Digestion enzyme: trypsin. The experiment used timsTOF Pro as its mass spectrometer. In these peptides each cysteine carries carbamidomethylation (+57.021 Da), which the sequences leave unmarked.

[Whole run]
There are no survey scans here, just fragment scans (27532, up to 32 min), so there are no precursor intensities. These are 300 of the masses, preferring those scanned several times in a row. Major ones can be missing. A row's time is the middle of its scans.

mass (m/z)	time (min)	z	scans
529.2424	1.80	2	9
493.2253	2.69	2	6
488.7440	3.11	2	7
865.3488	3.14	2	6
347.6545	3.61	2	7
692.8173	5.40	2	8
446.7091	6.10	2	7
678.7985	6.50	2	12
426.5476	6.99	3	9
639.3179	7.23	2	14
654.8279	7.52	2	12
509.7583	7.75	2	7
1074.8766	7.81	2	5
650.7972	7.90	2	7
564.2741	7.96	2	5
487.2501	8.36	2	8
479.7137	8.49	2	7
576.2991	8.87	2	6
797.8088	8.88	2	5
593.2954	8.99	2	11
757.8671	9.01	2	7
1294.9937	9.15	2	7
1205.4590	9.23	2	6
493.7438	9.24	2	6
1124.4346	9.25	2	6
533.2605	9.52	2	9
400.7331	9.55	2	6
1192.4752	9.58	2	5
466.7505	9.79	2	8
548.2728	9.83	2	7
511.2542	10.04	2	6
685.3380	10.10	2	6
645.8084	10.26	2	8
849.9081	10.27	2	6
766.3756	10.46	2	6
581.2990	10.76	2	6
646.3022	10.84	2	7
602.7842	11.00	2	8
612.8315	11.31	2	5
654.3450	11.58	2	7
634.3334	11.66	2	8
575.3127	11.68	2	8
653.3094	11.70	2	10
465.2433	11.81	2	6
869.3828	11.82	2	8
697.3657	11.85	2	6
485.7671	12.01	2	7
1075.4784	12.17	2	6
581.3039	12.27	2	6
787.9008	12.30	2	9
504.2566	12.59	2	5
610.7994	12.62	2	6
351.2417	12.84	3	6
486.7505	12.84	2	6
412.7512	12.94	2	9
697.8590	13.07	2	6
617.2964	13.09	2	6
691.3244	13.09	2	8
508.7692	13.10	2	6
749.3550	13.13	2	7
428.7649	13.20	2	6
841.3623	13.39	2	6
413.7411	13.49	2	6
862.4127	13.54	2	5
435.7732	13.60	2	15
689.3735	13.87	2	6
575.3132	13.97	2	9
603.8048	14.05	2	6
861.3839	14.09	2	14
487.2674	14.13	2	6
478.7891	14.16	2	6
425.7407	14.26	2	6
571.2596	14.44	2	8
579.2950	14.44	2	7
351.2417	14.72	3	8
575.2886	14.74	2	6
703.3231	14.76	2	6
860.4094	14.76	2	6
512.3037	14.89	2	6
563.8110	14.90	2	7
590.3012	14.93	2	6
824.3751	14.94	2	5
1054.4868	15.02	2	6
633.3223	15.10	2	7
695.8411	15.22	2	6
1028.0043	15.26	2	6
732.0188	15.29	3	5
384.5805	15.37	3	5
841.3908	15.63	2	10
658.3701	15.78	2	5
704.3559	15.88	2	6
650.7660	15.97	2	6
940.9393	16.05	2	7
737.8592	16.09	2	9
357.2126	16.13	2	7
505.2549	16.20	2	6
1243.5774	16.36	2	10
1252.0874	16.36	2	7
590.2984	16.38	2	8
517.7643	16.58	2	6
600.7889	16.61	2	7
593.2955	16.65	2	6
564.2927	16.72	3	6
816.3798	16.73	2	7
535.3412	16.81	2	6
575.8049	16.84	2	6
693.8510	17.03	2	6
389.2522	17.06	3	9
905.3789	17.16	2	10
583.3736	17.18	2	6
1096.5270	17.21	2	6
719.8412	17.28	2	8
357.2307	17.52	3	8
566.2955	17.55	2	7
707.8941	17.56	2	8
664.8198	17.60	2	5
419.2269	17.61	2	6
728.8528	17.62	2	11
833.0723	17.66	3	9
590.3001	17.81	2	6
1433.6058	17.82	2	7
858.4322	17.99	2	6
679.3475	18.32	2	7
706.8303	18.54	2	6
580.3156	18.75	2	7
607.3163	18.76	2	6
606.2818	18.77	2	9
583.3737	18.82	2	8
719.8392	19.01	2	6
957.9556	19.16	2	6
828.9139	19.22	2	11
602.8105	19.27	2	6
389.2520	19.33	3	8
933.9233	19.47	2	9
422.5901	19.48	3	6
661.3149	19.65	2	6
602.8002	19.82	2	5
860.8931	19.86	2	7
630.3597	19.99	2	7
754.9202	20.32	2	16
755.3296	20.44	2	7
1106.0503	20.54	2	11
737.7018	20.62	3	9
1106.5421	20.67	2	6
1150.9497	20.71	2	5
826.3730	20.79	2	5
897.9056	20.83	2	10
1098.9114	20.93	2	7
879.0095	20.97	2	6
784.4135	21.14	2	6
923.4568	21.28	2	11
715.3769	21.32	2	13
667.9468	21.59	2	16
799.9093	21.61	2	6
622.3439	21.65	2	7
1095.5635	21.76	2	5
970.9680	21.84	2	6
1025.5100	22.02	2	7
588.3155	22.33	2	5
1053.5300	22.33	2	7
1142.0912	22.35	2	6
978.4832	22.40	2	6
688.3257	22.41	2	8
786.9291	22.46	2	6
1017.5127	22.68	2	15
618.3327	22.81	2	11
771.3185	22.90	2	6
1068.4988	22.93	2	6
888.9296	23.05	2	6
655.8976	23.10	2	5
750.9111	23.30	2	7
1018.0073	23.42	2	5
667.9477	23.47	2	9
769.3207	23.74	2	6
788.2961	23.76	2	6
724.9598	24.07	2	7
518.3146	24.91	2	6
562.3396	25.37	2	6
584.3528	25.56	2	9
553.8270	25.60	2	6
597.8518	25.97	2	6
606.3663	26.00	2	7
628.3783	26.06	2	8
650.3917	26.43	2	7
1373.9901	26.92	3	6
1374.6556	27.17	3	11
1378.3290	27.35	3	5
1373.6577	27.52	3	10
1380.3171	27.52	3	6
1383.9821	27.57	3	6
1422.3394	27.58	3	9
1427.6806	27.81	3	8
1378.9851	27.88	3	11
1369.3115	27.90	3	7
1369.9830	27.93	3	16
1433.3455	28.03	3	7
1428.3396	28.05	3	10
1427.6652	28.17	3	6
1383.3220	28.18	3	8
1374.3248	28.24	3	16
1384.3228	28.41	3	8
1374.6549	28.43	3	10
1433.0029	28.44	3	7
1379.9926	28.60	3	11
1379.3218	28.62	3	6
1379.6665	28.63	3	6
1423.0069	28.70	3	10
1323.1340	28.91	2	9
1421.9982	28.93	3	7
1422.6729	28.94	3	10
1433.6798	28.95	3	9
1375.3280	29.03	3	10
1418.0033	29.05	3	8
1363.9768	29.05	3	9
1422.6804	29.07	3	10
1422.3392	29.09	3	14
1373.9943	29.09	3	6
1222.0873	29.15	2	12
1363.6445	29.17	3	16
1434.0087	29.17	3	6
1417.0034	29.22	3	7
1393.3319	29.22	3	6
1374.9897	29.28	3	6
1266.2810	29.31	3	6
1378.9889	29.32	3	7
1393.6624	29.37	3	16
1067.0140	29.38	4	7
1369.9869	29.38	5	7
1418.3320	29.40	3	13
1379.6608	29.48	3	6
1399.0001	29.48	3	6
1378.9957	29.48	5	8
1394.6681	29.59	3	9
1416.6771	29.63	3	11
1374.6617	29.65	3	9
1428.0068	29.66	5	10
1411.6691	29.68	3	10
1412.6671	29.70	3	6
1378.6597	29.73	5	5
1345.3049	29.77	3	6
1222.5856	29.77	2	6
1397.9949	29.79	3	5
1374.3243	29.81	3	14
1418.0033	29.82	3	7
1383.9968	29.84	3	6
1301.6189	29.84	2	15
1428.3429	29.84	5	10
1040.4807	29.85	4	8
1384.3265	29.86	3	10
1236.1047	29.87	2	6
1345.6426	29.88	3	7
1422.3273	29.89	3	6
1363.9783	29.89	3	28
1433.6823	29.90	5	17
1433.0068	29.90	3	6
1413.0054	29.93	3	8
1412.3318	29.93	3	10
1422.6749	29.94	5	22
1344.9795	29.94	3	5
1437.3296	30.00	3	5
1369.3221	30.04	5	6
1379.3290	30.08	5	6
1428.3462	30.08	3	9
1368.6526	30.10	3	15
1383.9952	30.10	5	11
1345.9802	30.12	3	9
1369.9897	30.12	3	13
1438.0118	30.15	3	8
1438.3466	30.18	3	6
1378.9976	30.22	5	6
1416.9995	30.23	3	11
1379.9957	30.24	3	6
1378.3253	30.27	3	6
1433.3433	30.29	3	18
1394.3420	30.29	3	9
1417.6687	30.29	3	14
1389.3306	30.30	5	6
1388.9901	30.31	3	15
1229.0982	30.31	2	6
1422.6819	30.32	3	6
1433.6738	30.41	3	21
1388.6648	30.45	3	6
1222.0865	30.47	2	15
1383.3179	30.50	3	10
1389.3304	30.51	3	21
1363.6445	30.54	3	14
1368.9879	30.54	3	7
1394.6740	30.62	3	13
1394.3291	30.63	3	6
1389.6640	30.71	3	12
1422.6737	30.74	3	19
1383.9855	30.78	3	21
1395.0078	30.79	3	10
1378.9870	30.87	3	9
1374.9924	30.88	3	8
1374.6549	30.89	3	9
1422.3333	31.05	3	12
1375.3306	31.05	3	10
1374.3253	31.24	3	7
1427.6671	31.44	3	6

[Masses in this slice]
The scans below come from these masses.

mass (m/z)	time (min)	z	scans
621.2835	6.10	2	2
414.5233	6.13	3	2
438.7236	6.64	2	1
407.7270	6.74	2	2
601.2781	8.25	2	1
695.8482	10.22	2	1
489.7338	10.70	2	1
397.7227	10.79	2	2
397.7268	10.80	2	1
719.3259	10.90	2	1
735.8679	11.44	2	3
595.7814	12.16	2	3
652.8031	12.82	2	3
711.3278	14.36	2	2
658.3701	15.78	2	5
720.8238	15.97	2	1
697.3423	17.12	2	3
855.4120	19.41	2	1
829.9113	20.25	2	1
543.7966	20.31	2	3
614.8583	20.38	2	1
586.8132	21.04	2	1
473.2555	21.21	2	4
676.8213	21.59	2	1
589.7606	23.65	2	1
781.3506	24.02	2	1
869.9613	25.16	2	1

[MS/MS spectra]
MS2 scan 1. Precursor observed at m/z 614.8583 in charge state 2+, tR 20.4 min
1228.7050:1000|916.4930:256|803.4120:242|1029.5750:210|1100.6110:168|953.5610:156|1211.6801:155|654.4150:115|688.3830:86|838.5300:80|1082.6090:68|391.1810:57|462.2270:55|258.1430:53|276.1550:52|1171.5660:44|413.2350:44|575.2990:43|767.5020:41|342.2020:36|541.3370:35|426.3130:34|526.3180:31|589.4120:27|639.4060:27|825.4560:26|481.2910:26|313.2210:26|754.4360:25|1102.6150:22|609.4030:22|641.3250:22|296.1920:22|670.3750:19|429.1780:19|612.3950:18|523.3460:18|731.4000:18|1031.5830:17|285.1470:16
Peptide: KALLDILADEK (secure)
Peak assignments: {"276.16": "y2 +EK", "391.18": "y3 +D", "575.30": "y5 +LA", "688.38": "y6 +I", "803.41": "y7 +D", "916.49": "y8 +L", "1029.58": "y9 +L", "1100.61": "y10 +A", "313.22": "b3 +KAL", "426.31": "b4 +L", "541.34": "b5 +D", "654.42": "b6 +I", "767.50": "b7 +L", "838.53": "b8 +A", "953.56": "b9 +D", "1082.61": "b10 +E", "258.14": "y2-18", "670.38": "y6-18", "296.19": "b3-17", "1228.71": "parent", "342.20": "internal-LLD", "413.24": "internal-ALLD"}

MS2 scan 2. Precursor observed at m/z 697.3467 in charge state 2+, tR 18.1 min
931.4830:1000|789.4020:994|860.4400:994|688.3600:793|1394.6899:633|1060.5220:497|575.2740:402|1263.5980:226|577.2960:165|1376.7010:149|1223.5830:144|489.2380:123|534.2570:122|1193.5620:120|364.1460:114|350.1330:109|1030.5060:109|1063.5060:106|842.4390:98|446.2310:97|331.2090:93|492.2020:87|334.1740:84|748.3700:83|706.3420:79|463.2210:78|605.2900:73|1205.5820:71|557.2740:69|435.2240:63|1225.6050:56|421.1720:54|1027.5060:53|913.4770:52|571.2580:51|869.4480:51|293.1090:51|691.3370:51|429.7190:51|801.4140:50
Peptide: LGYEAATLEDVGR (secure)
Peak assignments: {"331.21": "y3 +VGR", "446.23": "y4 +D", "575.27": "y5 +E", "688.36": "y6 +L", "789.40": "y7 +T", "860.44": "y8 +A", "931.48": "y9 +A", "1060.52": "y10 +E", "1223.58": "y11 +Y", "334.17": "b3 +LGY", "463.22": "b4 +E", "534.26": "b5 +A", "605.29": "b6 +A", "706.34": "b7 +T", "1063.51": "b10 +LED", "557.27": "y5-18", "842.44": "y8-18", "913.48": "y9-18", "1205.58": "y11-18", "1263.60": "y12-17", "801.41": "b8-18", "435.22": "a4", "577.30": "a6", "350.13": "internal-GYE", "364.15": "internal-YEA", "421.17": "internal-GYEA"}

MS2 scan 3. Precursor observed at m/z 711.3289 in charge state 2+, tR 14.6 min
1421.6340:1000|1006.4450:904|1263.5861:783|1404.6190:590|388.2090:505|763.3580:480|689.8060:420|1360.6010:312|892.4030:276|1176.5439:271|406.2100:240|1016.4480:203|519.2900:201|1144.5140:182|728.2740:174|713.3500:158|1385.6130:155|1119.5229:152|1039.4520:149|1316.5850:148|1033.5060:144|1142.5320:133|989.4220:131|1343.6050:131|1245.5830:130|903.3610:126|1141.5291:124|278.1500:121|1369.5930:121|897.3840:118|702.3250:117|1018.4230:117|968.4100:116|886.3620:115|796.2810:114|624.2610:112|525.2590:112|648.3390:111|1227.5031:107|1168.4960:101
Peptide: ASSGLNEDEIQKM (secure)
Peak assignments: {"278.15": "y2 +KM", "406.21": "y3 +Q", "519.29": "y4 +I", "648.34": "y5 +E", "763.36": "y6 +D", "892.40": "y7 +E", "1006.45": "y8 +N", "1119.52": "y9 +L", "1176.54": "y10 +G", "1263.59": "y11 +S", "903.36": "b9", "1016.45": "b10 +I", "1144.51": "b11 +Q", "989.42": "y8-17", "1245.58": "y11-18", "702.33": "parent-18^2+"}

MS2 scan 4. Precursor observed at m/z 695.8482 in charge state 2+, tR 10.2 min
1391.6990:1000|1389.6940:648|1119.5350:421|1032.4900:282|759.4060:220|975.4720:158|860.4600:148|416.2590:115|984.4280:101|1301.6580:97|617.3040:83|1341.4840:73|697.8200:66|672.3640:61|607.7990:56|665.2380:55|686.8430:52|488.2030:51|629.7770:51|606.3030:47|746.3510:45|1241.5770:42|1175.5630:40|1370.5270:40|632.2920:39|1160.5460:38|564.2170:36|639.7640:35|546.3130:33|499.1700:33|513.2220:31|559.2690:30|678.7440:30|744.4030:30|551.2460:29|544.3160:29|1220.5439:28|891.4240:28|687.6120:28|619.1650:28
Peptide: ASISGDTSQQGLAR (secure)
Peak assignments: {"416.26": "y4", "544.32": "y5 +Q", "672.36": "y6 +Q", "759.41": "y7 +S", "860.46": "y8 +T", "975.47": "y9 +D", "1032.49": "y10 +G", "1119.54": "y11 +S", "632.29": "b7", "607.80": "y12-18^2+", "1301.66": "y13-18", "513.22": "b6-18", "686.84": "parent-18^2+"}

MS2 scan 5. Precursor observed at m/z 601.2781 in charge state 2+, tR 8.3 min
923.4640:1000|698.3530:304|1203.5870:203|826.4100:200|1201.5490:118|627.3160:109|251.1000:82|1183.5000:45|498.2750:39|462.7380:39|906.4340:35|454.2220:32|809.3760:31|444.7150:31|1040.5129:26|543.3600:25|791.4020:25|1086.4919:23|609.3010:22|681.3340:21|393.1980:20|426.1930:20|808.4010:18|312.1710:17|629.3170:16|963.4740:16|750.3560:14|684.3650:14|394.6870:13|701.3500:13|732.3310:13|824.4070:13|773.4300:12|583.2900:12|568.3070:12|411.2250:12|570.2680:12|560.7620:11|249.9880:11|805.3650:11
Peptide: DYPQAESVHR (secure)
Peak assignments: {"498.28": "y4", "627.32": "y5 +E", "698.35": "y6 +A", "826.41": "y7 +Q", "923.46": "y8 +P", "609.30": "y5-18", "808.40": "y7-18", "906.43": "y8-17", "251.10": "a2", "1201.55": "parent", "426.19": "internal-PQAE"}

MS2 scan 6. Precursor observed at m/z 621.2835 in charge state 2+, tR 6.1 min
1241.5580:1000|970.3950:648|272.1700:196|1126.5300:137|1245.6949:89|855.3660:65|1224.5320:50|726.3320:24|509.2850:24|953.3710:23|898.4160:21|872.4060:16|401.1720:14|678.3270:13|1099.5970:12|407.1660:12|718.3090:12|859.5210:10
Peptide: DERYPGHDPR (secure)
Peak assignments: {"272.17": "y2 +PR", "678.33": "y6", "1126.53": "y9 +ERY", "401.17": "b3 +DER", "718.31": "b6 +YPG", "855.37": "b7 +H", "970.40": "b8 +D", "953.37": "b8-17", "1241.56": "parent", "407.17": "internal-PGHD"}

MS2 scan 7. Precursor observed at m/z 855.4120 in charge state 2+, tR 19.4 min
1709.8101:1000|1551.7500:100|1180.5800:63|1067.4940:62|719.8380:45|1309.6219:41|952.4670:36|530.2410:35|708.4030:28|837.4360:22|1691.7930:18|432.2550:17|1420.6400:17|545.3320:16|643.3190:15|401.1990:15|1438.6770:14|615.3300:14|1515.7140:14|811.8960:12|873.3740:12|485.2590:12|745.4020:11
Peptide: SALEELDDEYLKER (secure)
Peak assignments: {"432.26": "y3 +KER", "545.33": "y4 +L", "708.40": "y5 +Y", "837.44": "y6 +E", "952.47": "y7 +D", "1067.49": "y8 +D", "1180.58": "y9 +L", "1309.62": "y10 +E", "1438.68": "y11 +E", "719.84": "y11^2+", "1551.75": "y12 +L", "811.90": "y13^2+ +A", "401.20": "b4", "530.24": "b5 +E", "643.32": "b6 +L", "873.37": "b8 +DD", "1420.64": "y11-18", "615.33": "a6", "1709.81": "parent", "485.26": "internal-LEEL"}

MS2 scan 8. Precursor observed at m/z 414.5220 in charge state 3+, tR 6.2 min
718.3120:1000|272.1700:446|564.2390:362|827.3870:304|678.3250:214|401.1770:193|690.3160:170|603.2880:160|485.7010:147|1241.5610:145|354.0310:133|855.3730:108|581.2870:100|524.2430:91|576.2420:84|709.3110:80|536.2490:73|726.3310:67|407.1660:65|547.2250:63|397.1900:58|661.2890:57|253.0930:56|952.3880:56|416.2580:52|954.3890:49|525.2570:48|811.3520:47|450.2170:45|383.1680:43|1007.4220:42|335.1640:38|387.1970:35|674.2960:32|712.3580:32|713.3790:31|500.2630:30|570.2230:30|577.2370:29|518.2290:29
Same neutral mass as scan 6, at another charge and at about the same time. Recurring here: scan 6's b3, b6, b7, y2 and y6.
Peptide: DERYPGHDPR (secure)
Peak assignments: {"272.17": "y2 +PR", "387.20": "y3 +D", "678.33": "y6 +PGH", "401.18": "b3 +DER", "564.24": "b4 +Y", "661.29": "b5 +P", "718.31": "b6 +G", "855.37": "b7 +H", "485.70": "b8^2+ +D", "383.17": "b3-18", "952.39": "b8-18", "690.32": "a6", "1241.56": "parent", "253.09": "internal-HD", "407.17": "internal-PGHD"}

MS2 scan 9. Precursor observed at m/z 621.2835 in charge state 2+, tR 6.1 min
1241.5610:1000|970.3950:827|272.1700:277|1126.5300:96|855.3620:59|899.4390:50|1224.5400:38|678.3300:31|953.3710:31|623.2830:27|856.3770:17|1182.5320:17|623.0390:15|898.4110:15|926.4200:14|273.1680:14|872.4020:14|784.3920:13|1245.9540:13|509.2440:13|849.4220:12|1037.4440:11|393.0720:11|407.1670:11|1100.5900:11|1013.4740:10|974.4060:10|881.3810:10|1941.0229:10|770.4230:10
Same precursor as scan 6 and at about the same time. The peaks in common include that scan's b7, b8, y2, y6 and y9.
Peptide: DERYPGHDPR (favoured)
Peak assignments: {"272.17": "y2 +PR", "678.33": "y6", "1126.53": "y9 +ERY", "855.36": "b7", "970.40": "b8 +D", "953.37": "b8-17", "1241.56": "parent", "407.17": "internal-PGHD"}

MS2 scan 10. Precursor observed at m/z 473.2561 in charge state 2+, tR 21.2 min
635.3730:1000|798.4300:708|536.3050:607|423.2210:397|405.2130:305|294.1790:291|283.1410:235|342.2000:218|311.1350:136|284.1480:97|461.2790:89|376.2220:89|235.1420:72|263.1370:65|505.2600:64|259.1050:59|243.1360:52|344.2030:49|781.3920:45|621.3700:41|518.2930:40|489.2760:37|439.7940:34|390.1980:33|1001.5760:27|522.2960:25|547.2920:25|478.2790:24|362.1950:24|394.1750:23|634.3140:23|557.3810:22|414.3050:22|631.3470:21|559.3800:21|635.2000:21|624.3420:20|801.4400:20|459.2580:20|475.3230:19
Peptide: FYVIEFK (secure)
Peak assignments: {"294.18": "y2 +FK", "423.22": "y3 +E", "536.31": "y4 +I", "635.37": "y5 +V", "798.43": "y6 +Y", "311.14": "b2 +FY", "405.21": "y3-18", "518.29": "y4-18", "634.31": "b5-18", "781.39": "b6-18", "283.14": "a2", "235.14": "internal-YV-28", "263.14": "internal-YV", "342.20": "internal-VIE", "376.22": "internal-YVI", "390.20": "internal-IEF", "505.26": "internal-YVIE"}

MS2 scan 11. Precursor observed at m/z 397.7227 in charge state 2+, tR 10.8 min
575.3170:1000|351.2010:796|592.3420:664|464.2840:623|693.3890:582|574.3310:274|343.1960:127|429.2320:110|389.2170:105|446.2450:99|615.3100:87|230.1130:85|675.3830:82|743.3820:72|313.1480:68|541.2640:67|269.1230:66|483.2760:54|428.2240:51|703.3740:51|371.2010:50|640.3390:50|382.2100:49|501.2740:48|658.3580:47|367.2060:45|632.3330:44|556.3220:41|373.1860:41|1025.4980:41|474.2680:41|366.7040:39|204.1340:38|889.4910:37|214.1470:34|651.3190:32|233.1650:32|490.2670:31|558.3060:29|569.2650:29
Peptide: TTQLFGK (secure)
Peak assignments: {"204.13": "y2 +GK", "351.20": "y3 +F", "464.28": "y4 +L", "592.34": "y5 +Q", "693.39": "y6 +T", "575.32": "y5-17", "675.38": "y6-18", "313.15": "b3-18", "230.11": "internal-TQ", "343.20": "internal-TQL", "389.22": "internal-QLF", "490.27": "internal-TQLF"}

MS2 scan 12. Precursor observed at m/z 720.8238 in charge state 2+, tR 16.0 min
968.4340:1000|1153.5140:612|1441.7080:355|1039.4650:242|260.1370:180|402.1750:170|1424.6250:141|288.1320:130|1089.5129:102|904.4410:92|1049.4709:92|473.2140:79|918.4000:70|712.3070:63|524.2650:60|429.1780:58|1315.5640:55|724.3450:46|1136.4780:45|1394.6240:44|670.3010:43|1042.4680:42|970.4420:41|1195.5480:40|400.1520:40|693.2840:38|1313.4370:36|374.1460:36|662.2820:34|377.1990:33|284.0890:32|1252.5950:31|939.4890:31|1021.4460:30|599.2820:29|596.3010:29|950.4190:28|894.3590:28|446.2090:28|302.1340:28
Peptide: TWNAPM[Oxidation]EAFTEK (secure)
Peak assignments: {"377.20": "y3 +TEK", "524.27": "y4 +F", "724.35": "y6 +EA", "968.43": "y8 +PM[Oxidation]", "1039.47": "y9 +A", "1153.51": "y10 +N", "670.30": "y11^2+ +W", "288.13": "b2 +TW", "402.18": "b3 +N", "473.21": "b4 +A", "904.44": "y8-64", "950.42": "y8-18", "1021.45": "y9-18", "1089.51": "y10-64", "1136.48": "y10-17", "260.14": "a2", "712.31": "parent-17^2+", "693.28": "internal-PM[Oxidation]EAFT"}

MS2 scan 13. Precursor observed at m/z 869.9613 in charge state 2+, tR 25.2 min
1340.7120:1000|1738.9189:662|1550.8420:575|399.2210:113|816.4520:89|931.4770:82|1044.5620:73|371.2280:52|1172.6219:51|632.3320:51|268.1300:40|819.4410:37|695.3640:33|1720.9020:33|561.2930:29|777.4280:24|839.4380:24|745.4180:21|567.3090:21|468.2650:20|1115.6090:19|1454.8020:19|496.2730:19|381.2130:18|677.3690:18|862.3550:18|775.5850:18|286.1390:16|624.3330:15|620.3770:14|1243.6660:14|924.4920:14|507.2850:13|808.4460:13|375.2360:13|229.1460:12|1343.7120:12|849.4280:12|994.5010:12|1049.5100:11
Peptide: TSPLPAGAIDALAGELSR (secure)
Peak assignments: {"375.24": "y3 +LSR", "561.29": "y5 +GE", "632.33": "y6 +A", "745.42": "y7 +L", "816.45": "y8 +A", "931.48": "y9 +D", "1044.56": "y10 +I", "1115.61": "y11 +A", "1172.62": "y12 +G", "1243.67": "y13 +A", "1340.71": "y14 +P", "1550.84": "y16 +PL", "819.44": "y17^2+ +S", "286.14": "b3 +TSP", "399.22": "b4 +L", "496.27": "b5 +P", "567.31": "b6 +A", "624.33": "b7 +G", "695.36": "b8 +A", "808.45": "b9 +I", "994.50": "b11 +DA", "268.13": "b3-18", "381.21": "b4-18", "677.37": "b8-18", "371.23": "a4", "1738.92": "parent"}

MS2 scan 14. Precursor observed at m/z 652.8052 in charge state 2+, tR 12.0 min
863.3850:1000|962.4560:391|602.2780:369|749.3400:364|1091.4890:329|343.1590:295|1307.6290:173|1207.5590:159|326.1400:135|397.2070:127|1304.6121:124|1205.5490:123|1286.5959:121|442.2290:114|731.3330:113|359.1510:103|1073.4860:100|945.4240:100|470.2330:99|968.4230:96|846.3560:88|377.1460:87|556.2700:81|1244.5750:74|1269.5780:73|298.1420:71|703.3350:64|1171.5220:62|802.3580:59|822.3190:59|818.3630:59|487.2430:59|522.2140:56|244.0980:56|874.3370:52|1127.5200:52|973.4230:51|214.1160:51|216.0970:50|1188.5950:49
Peptide: VNEVNFDKPEN (secure)
Peak assignments: {"359.15": "y3 +PEN", "487.24": "y4 +K", "602.28": "y5 +D", "749.34": "y6 +F", "863.39": "y7 +N", "962.46": "y8 +V", "1091.49": "y9 +E", "1205.55": "y10 +N", "214.12": "b2 +VN", "343.16": "b3 +E", "442.23": "b4 +V", "556.27": "b5 +N", "703.34": "b6 +F", "818.36": "b7 +D", "470.23": "y4-17", "731.33": "y6-18", "846.36": "y7-17", "945.42": "y8-17", "1073.49": "y9-18", "326.14": "b3-17", "1304.61": "parent", "377.15": "internal-NFD"}

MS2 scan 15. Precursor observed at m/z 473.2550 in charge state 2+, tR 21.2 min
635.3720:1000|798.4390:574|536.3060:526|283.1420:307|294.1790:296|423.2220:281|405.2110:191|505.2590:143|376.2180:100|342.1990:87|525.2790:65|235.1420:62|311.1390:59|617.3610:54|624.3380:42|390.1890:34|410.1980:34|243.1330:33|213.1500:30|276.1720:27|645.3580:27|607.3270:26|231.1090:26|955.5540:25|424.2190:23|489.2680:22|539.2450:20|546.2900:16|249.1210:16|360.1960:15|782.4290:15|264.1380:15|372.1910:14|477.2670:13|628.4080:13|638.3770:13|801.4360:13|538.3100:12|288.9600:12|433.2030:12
The same precursor as scan 10 and at about the same time. Shared peaks include that scan's b2, y2, y3, y4, y5 and y6.
Peptide: FYVIEFK (secure)
Peak assignments: {"294.18": "y2 +FK", "423.22": "y3 +E", "536.31": "y4 +I", "635.37": "y5 +V", "798.44": "y6 +Y", "311.14": "b2 +FY", "276.17": "y2-18", "405.21": "y3-18", "617.36": "y5-18", "283.14": "a2", "243.13": "internal-IE", "342.20": "internal-VIE", "489.27": "internal-VIEF"}

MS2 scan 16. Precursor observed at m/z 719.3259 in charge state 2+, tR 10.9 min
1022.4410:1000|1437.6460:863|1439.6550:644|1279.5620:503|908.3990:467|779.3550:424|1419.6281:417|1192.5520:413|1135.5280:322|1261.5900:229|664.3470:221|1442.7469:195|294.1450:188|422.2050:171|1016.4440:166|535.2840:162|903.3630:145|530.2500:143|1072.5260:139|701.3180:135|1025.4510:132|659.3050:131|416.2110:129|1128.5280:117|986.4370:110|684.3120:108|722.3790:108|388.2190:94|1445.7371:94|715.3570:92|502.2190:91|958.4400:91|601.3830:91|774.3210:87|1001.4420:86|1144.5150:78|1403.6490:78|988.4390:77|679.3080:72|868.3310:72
Compared with scan 3, this peptide measures about 15.99 Da heavier. Shared peaks include that scan's b9, b10 and b11. Moved by the same mass: that scan's y2 to 294.15, y3 to 422.21, y4 to 535.28, y6 to 779.36, y7 to 908.40.
Peptide: ASSGLNEDEIQKM[Oxidation] (secure)
Peak assignments: {"294.15": "y2 +KM[Oxidation]", "422.21": "y3 +Q", "535.28": "y4 +I", "779.36": "y6 +DE", "908.40": "y7 +E", "1022.44": "y8 +N", "1135.53": "y9 +L", "1192.55": "y10 +G", "1279.56": "y11 +S", "416.21": "b5", "530.25": "b6 +N", "659.31": "b7 +E", "774.32": "b8 +D", "903.36": "b9 +E", "1016.44": "b10 +I", "1144.52": "b11 +Q", "715.36": "y6-64", "958.44": "y8-64", "1261.59": "y11-18", "388.22": "a5", "1437.65": "parent"}

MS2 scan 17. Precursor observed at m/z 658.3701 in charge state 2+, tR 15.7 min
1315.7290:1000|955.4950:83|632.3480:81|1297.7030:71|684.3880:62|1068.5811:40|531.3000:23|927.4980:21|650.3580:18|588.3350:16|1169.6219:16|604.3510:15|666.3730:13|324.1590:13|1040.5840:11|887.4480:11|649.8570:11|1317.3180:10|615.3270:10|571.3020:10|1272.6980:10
Peptide: RGFAVTPPELTK (probable)
Peak assignments: {"684.39": "y6", "531.30": "b5", "632.35": "b6 +T", "955.50": "b9 +PPE", "1068.58": "b10 +L", "1169.62": "b11 +T", "666.37": "y6-18", "615.33": "b6-17", "604.35": "a6", "927.50": "a9", "1040.58": "a10", "649.86": "parent-17^2+", "1315.73": "parent"}

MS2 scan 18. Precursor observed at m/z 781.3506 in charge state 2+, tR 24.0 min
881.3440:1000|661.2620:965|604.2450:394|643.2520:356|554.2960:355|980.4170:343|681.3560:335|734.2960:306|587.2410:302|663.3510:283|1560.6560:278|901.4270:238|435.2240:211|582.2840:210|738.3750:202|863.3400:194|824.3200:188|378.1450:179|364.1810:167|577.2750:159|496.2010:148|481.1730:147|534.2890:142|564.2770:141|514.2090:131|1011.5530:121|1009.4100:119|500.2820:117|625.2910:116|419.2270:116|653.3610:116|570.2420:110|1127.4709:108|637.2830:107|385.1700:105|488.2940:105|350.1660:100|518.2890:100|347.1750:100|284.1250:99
Peptide: YSLAFVGYGPETEE (secure)
Peak assignments: {"378.15": "y3 +TEE", "604.25": "y5 +PE", "661.26": "y6 +G", "824.32": "y7 +Y", "881.34": "y8 +G", "980.42": "y9 +V", "1127.47": "y10 +F", "364.18": "b3 +YSL", "435.22": "b4 +A", "582.28": "b5 +F", "681.36": "b6 +V", "738.38": "b7 +G", "901.43": "b8 +Y", "643.25": "y6-18", "863.34": "y8-18", "564.28": "b5-18", "663.35": "b6-18", "554.30": "a5", "653.36": "a6", "385.17": "internal-GPET", "419.23": "internal-SLAF"}

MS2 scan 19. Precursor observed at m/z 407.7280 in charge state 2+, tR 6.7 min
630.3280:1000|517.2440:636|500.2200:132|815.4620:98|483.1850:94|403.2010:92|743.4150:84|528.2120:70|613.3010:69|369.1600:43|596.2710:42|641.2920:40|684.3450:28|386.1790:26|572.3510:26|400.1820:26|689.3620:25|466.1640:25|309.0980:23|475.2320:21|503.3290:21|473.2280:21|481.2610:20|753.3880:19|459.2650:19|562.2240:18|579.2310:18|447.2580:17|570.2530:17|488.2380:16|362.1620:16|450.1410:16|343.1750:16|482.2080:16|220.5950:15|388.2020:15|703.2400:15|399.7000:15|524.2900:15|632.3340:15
Peptide: ALINNNR (secure)
Peak assignments: {"403.20": "y3 +NNR", "517.24": "y4 +N", "630.33": "y5 +I", "743.42": "y6 +L", "386.18": "y3-17", "500.22": "y4-17", "613.30": "y5-17"}

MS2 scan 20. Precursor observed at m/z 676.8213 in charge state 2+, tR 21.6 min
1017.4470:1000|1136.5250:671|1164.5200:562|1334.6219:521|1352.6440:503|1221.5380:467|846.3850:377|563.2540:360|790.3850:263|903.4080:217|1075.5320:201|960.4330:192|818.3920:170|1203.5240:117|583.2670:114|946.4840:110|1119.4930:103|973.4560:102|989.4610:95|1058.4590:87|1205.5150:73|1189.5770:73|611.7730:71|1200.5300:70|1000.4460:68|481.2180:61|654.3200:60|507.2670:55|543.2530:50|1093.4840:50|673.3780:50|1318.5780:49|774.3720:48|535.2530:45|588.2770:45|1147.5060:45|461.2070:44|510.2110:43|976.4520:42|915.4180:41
Peptide: YNERPWGGGFGL (secure)
Peak assignments: {"790.39": "y8", "946.48": "y9 +R", "1075.53": "y10 +E", "1189.58": "y11 +N", "563.25": "b4", "846.39": "b6 +PW", "903.41": "b7 +G", "960.43": "b8 +G", "1017.45": "b9 +G", "1164.52": "b10 +F", "1221.54": "b11 +G", "1203.52": "b11-18", "818.39": "a6", "989.46": "a9", "1136.53": "a10"}

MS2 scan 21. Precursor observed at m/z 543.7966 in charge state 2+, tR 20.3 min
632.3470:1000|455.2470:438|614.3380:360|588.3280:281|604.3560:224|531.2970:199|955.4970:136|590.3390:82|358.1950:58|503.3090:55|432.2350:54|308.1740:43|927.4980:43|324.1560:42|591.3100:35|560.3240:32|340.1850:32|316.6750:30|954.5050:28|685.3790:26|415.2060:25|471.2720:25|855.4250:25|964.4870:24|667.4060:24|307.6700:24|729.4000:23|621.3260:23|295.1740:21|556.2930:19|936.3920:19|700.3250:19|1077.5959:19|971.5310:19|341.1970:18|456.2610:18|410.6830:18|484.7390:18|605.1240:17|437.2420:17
Compared with scan 17, this peptide measures about 229.15 Da lighter. Shared peaks include scan 17's b5, b6 and b9. Moved by the same mass: scan 17's y6 to 455.25 (y4 here).
Peptide: RGFAVTPPEL (secure)
Peak assignments: {"358.20": "y3 +PEL", "455.25": "y4 +P", "556.29": "y5 +T", "432.24": "b4", "531.30": "b5 +V", "632.35": "b6 +T", "316.68": "b6^2+", "729.40": "b7 +P", "955.50": "b9 +PE", "340.19": "y3-18", "437.24": "y4-18", "415.21": "b4-17", "614.34": "b6-18", "307.67": "b6-18^2+", "503.31": "a5", "604.36": "a6", "927.50": "a9", "324.16": "internal-PPE"}

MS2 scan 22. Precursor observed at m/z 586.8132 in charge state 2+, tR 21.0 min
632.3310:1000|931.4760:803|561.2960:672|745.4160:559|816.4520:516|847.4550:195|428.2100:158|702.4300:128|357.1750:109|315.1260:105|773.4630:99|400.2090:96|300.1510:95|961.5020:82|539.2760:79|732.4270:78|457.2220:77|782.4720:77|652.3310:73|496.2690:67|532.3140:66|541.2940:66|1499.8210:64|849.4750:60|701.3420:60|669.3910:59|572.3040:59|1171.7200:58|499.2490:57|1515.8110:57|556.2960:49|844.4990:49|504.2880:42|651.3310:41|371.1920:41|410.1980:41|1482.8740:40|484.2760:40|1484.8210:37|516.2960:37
Against scan 13, this peptide measures about 566.30 Da lighter. The peaks in common include scan 13's y5, y6, y7, y8 and y9. Shifted by that mass: that scan's b11 to 428.21 (b5 here).
Peptide: GAIDALAGELSR (probable)
Peak assignments: {"561.30": "y5", "632.33": "y6 +A", "745.42": "y7 +L", "816.45": "y8 +A", "931.48": "y9 +D", "357.18": "b4", "428.21": "b5 +A", "541.29": "b6 +L", "410.20": "b5-18", "300.15": "internal-AID", "371.19": "internal-AIDA"}

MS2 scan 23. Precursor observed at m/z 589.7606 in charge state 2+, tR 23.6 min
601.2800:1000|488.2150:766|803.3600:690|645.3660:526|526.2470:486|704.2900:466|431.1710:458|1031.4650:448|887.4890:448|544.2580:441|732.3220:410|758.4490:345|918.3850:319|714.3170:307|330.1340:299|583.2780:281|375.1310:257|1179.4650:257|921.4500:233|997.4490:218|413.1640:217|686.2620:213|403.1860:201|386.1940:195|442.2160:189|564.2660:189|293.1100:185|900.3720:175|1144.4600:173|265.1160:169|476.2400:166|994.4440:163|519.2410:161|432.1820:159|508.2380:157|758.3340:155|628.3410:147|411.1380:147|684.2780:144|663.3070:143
Peptide: DVDTLGMADIE (secure)
Peak assignments: {"330.13": "b3 +DVD", "431.17": "b4 +T", "544.26": "b5 +L", "601.28": "b6 +G", "732.32": "b7 +M", "803.36": "b8 +A", "918.39": "b9 +D", "1031.47": "b10 +I", "413.16": "b4-18", "526.25": "b5-18", "583.28": "b6-18", "714.32": "b7-18", "900.37": "b9-18", "375.13": "internal-GMAD"}

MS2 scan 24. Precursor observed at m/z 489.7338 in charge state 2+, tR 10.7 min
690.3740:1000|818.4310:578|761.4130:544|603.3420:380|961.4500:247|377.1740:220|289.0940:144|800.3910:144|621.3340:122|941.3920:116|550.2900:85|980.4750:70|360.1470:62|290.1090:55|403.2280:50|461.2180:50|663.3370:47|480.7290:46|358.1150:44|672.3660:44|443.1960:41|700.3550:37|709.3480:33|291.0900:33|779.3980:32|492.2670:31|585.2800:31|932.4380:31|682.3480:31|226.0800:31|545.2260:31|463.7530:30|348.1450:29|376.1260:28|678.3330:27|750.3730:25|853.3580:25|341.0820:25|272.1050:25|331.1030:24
Peptide: CGASLISDR (secure)
Peak assignments: {"377.17": "y3 +SDR", "603.34": "y5 +LI", "690.37": "y6 +S", "761.41": "y7 +A", "818.43": "y8 +G", "289.09": "b3 +CGA", "376.13": "b4 +S", "360.15": "y3-17", "672.37": "y6-18", "358.12": "b4-18", "480.73": "parent-18^2+"}

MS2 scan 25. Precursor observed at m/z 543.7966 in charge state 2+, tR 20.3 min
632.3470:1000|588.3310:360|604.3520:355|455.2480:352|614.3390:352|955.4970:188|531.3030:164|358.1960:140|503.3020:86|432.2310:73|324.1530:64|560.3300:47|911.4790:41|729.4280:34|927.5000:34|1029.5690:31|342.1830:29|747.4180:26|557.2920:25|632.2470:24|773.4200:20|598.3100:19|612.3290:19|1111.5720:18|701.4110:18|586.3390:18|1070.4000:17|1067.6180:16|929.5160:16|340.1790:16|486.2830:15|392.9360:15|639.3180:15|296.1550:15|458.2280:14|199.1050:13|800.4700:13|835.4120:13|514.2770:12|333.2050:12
Same precursor as scan 21 and at about the same time. Shared peaks include that scan's b4, b5, b6, b9, y3 and y4.
Peptide: RGFAVTPPEL (secure)
Peak assignments: {"358.20": "y3 +PEL", "455.25": "y4 +P", "432.23": "b4", "531.30": "b5 +V", "632.35": "b6 +T", "955.50": "b9 +PPE", "514.28": "b5-17", "614.34": "b6-18", "333.21": "a3", "604.35": "a6", "927.50": "a9", "199.11": "internal-TP", "324.15": "internal-PPE"}

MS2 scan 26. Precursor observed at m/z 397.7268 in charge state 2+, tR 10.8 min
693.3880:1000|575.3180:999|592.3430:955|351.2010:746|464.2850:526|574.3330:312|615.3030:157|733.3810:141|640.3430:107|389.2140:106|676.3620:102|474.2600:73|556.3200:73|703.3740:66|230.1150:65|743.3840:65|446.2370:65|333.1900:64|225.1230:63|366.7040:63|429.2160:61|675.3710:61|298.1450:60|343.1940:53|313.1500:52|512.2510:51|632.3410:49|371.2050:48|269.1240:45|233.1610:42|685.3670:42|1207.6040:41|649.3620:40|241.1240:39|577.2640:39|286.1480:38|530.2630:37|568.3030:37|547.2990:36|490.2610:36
Same precursor as scan 11 and at about the same time. Recurring here: that scan's y3, y4, y5 and y6.
Peptide: TTQLFGK (probable)
Peak assignments: {"351.20": "y3 +FGK", "464.29": "y4 +L", "592.34": "y5 +Q", "693.39": "y6 +T", "333.19": "y3-18", "575.32": "y5-17", "675.37": "y6-18", "676.36": "y6-17", "313.15": "b3-18", "389.21": "parent-17^2+", "230.12": "internal-TQ", "446.24": "internal-QLFG"}

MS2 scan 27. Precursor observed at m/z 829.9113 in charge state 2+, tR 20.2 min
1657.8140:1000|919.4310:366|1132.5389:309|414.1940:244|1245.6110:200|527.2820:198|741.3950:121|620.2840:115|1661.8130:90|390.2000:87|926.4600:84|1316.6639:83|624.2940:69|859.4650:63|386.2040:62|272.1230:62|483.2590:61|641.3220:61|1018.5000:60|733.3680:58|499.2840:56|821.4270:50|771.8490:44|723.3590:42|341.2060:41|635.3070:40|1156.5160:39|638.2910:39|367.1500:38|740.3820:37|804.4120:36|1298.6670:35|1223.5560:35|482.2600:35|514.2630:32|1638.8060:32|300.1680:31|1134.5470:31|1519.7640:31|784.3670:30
Peptide: GDVAALNVDALTEDQK (secure)
Peak assignments: {"390.20": "y3 +DQK", "620.28": "y5 +TE", "733.37": "y6 +L", "804.41": "y7 +A", "919.43": "y8 +D", "1018.50": "y9 +V", "1132.54": "y10 +N", "1245.61": "y11 +L", "1316.66": "y12 +A", "272.12": "b3 +GDV", "414.19": "b5 +AA", "527.28": "b6 +L", "641.32": "b7 +N", "740.38": "b8 +V", "926.46": "b10 +DA", "1298.67": "y12-18", "624.29": "b7-17", "723.36": "b8-17", "386.20": "a5", "499.28": "a6"}

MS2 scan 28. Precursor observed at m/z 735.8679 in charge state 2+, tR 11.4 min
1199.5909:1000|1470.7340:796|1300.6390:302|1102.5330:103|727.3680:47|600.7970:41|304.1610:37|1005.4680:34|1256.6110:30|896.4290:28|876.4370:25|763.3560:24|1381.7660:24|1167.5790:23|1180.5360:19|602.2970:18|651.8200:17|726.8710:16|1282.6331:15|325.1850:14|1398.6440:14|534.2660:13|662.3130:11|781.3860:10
Peptide: AVTPPELTKDDER (secure)
Peak assignments: {"304.16": "y2 +ER", "662.31": "y5 +KDD", "763.36": "y6 +T", "876.44": "y7 +L", "1005.47": "y8 +E", "1102.53": "y9 +P", "1199.59": "y10 +P", "1300.64": "y11 +T", "1167.58": "b11", "1282.63": "y11-18", "726.87": "parent-18^2+", "727.37": "parent-17^2+", "1470.73": "parent"}

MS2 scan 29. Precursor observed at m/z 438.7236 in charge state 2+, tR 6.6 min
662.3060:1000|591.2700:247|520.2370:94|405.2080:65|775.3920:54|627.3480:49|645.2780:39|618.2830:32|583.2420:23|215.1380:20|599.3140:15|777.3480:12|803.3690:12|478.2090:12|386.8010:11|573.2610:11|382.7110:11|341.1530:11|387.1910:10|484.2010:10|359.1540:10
Peptide: TLAADTER (secure)
Peak assignments: {"405.21": "y3 +TER", "520.24": "y4 +D", "591.27": "y5 +A", "662.31": "y6 +A", "775.39": "y7 +L", "215.14": "b2 +TL", "573.26": "y5-18", "645.28": "y6-17", "359.15": "internal-AADT"}

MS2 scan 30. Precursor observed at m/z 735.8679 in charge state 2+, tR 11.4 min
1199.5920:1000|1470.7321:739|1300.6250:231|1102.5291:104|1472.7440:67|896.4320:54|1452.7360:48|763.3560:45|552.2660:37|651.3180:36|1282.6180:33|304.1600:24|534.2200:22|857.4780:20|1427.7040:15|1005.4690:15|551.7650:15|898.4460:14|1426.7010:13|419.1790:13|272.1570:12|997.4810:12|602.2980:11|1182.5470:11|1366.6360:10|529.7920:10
Same precursor as scan 28 and at about the same time. The peaks in common include scan 28's y2, y6, y8, y9, y10 and y11.
Peptide: AVTPPELTKDDER (secure)
Peak assignments: {"304.16": "y2 +ER", "419.18": "y3 +D", "534.22": "y4 +D", "763.36": "y6 +TK", "1005.47": "y8 +EL", "1102.53": "y9 +P", "551.77": "y9^2+", "1199.59": "y10 +P", "1300.63": "y11 +T", "272.16": "b3 +AVT", "1182.55": "y10-17", "1282.62": "y11-18", "1470.73": "parent"}

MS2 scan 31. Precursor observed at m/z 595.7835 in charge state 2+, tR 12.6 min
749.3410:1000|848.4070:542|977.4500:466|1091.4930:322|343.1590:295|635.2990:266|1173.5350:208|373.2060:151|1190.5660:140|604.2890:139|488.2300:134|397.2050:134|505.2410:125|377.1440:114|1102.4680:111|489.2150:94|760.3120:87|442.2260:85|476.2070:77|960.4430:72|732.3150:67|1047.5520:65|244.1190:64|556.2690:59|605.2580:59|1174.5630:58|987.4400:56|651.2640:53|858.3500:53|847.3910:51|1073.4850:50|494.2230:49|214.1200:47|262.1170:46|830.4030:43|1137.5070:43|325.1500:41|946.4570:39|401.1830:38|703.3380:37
Against scan 14, this peptide measures about 114.04 Da lighter. Shared peaks include that scan's b2, b3, b4, b5 and b6. Shifted by that mass: scan 14's y4 to 373.21 (y3 here), y5 to 488.23 (y4 here), y6 to 635.30 (y5 here), y7 to 749.34 (y6 here), y8 to 848.41 (y7 here).
Peptide: VNEVNFDKPE (secure)
Peak assignments: {"373.21": "y3 +KPE", "488.23": "y4 +D", "635.30": "y5 +F", "749.34": "y6 +N", "848.41": "y7 +V", "977.45": "y8 +E", "1091.49": "y9 +N", "214.12": "b2 +VN", "343.16": "b3 +E", "442.23": "b4 +V", "556.27": "b5 +N", "703.34": "b6 +F", "946.46": "b8 +DK", "732.32": "y6-17", "830.40": "y7-18", "1073.49": "y9-18", "325.15": "b3-18", "1190.57": "parent", "262.12": "internal-NF", "377.14": "internal-NFD", "476.21": "internal-VNFD", "505.24": "internal-NFDK"}

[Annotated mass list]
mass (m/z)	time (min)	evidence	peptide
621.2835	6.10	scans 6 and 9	DERYPGHDPR
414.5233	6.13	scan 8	DERYPGHDPR
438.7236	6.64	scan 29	TLAADTER
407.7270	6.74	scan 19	ALINNNR
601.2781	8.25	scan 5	DYPQAESVHR
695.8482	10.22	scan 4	ASISGDTSQQGLAR
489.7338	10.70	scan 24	CGASLISDR
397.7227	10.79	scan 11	TTQLFGK
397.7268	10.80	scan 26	TTQLFGK
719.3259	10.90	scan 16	ASSGLNEDEIQKM[Oxidation]
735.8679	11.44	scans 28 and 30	AVTPPELTKDDER
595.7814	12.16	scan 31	VNEVNFDKPE
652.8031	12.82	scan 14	VNEVNFDKPEN
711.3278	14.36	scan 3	ASSGLNEDEIQKM
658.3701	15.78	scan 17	RGFAVTPPELTK
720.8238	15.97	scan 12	TWNAPM[Oxidation]EAFTEK
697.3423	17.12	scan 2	LGYEAATLEDVGR
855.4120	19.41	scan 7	SALEELDDEYLKER
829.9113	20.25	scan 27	GDVAALNVDALTEDQK
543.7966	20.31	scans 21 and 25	RGFAVTPPEL
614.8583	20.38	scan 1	KALLDILADEK
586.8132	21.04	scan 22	GAIDALAGELSR
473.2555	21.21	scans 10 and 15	FYVIEFK
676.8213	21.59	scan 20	YNERPWGGGFGL
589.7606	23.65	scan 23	DVDTLGMADIE
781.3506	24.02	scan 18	YSLAFVGYGPETEE
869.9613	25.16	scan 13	TSPLPAGAIDALAGELSR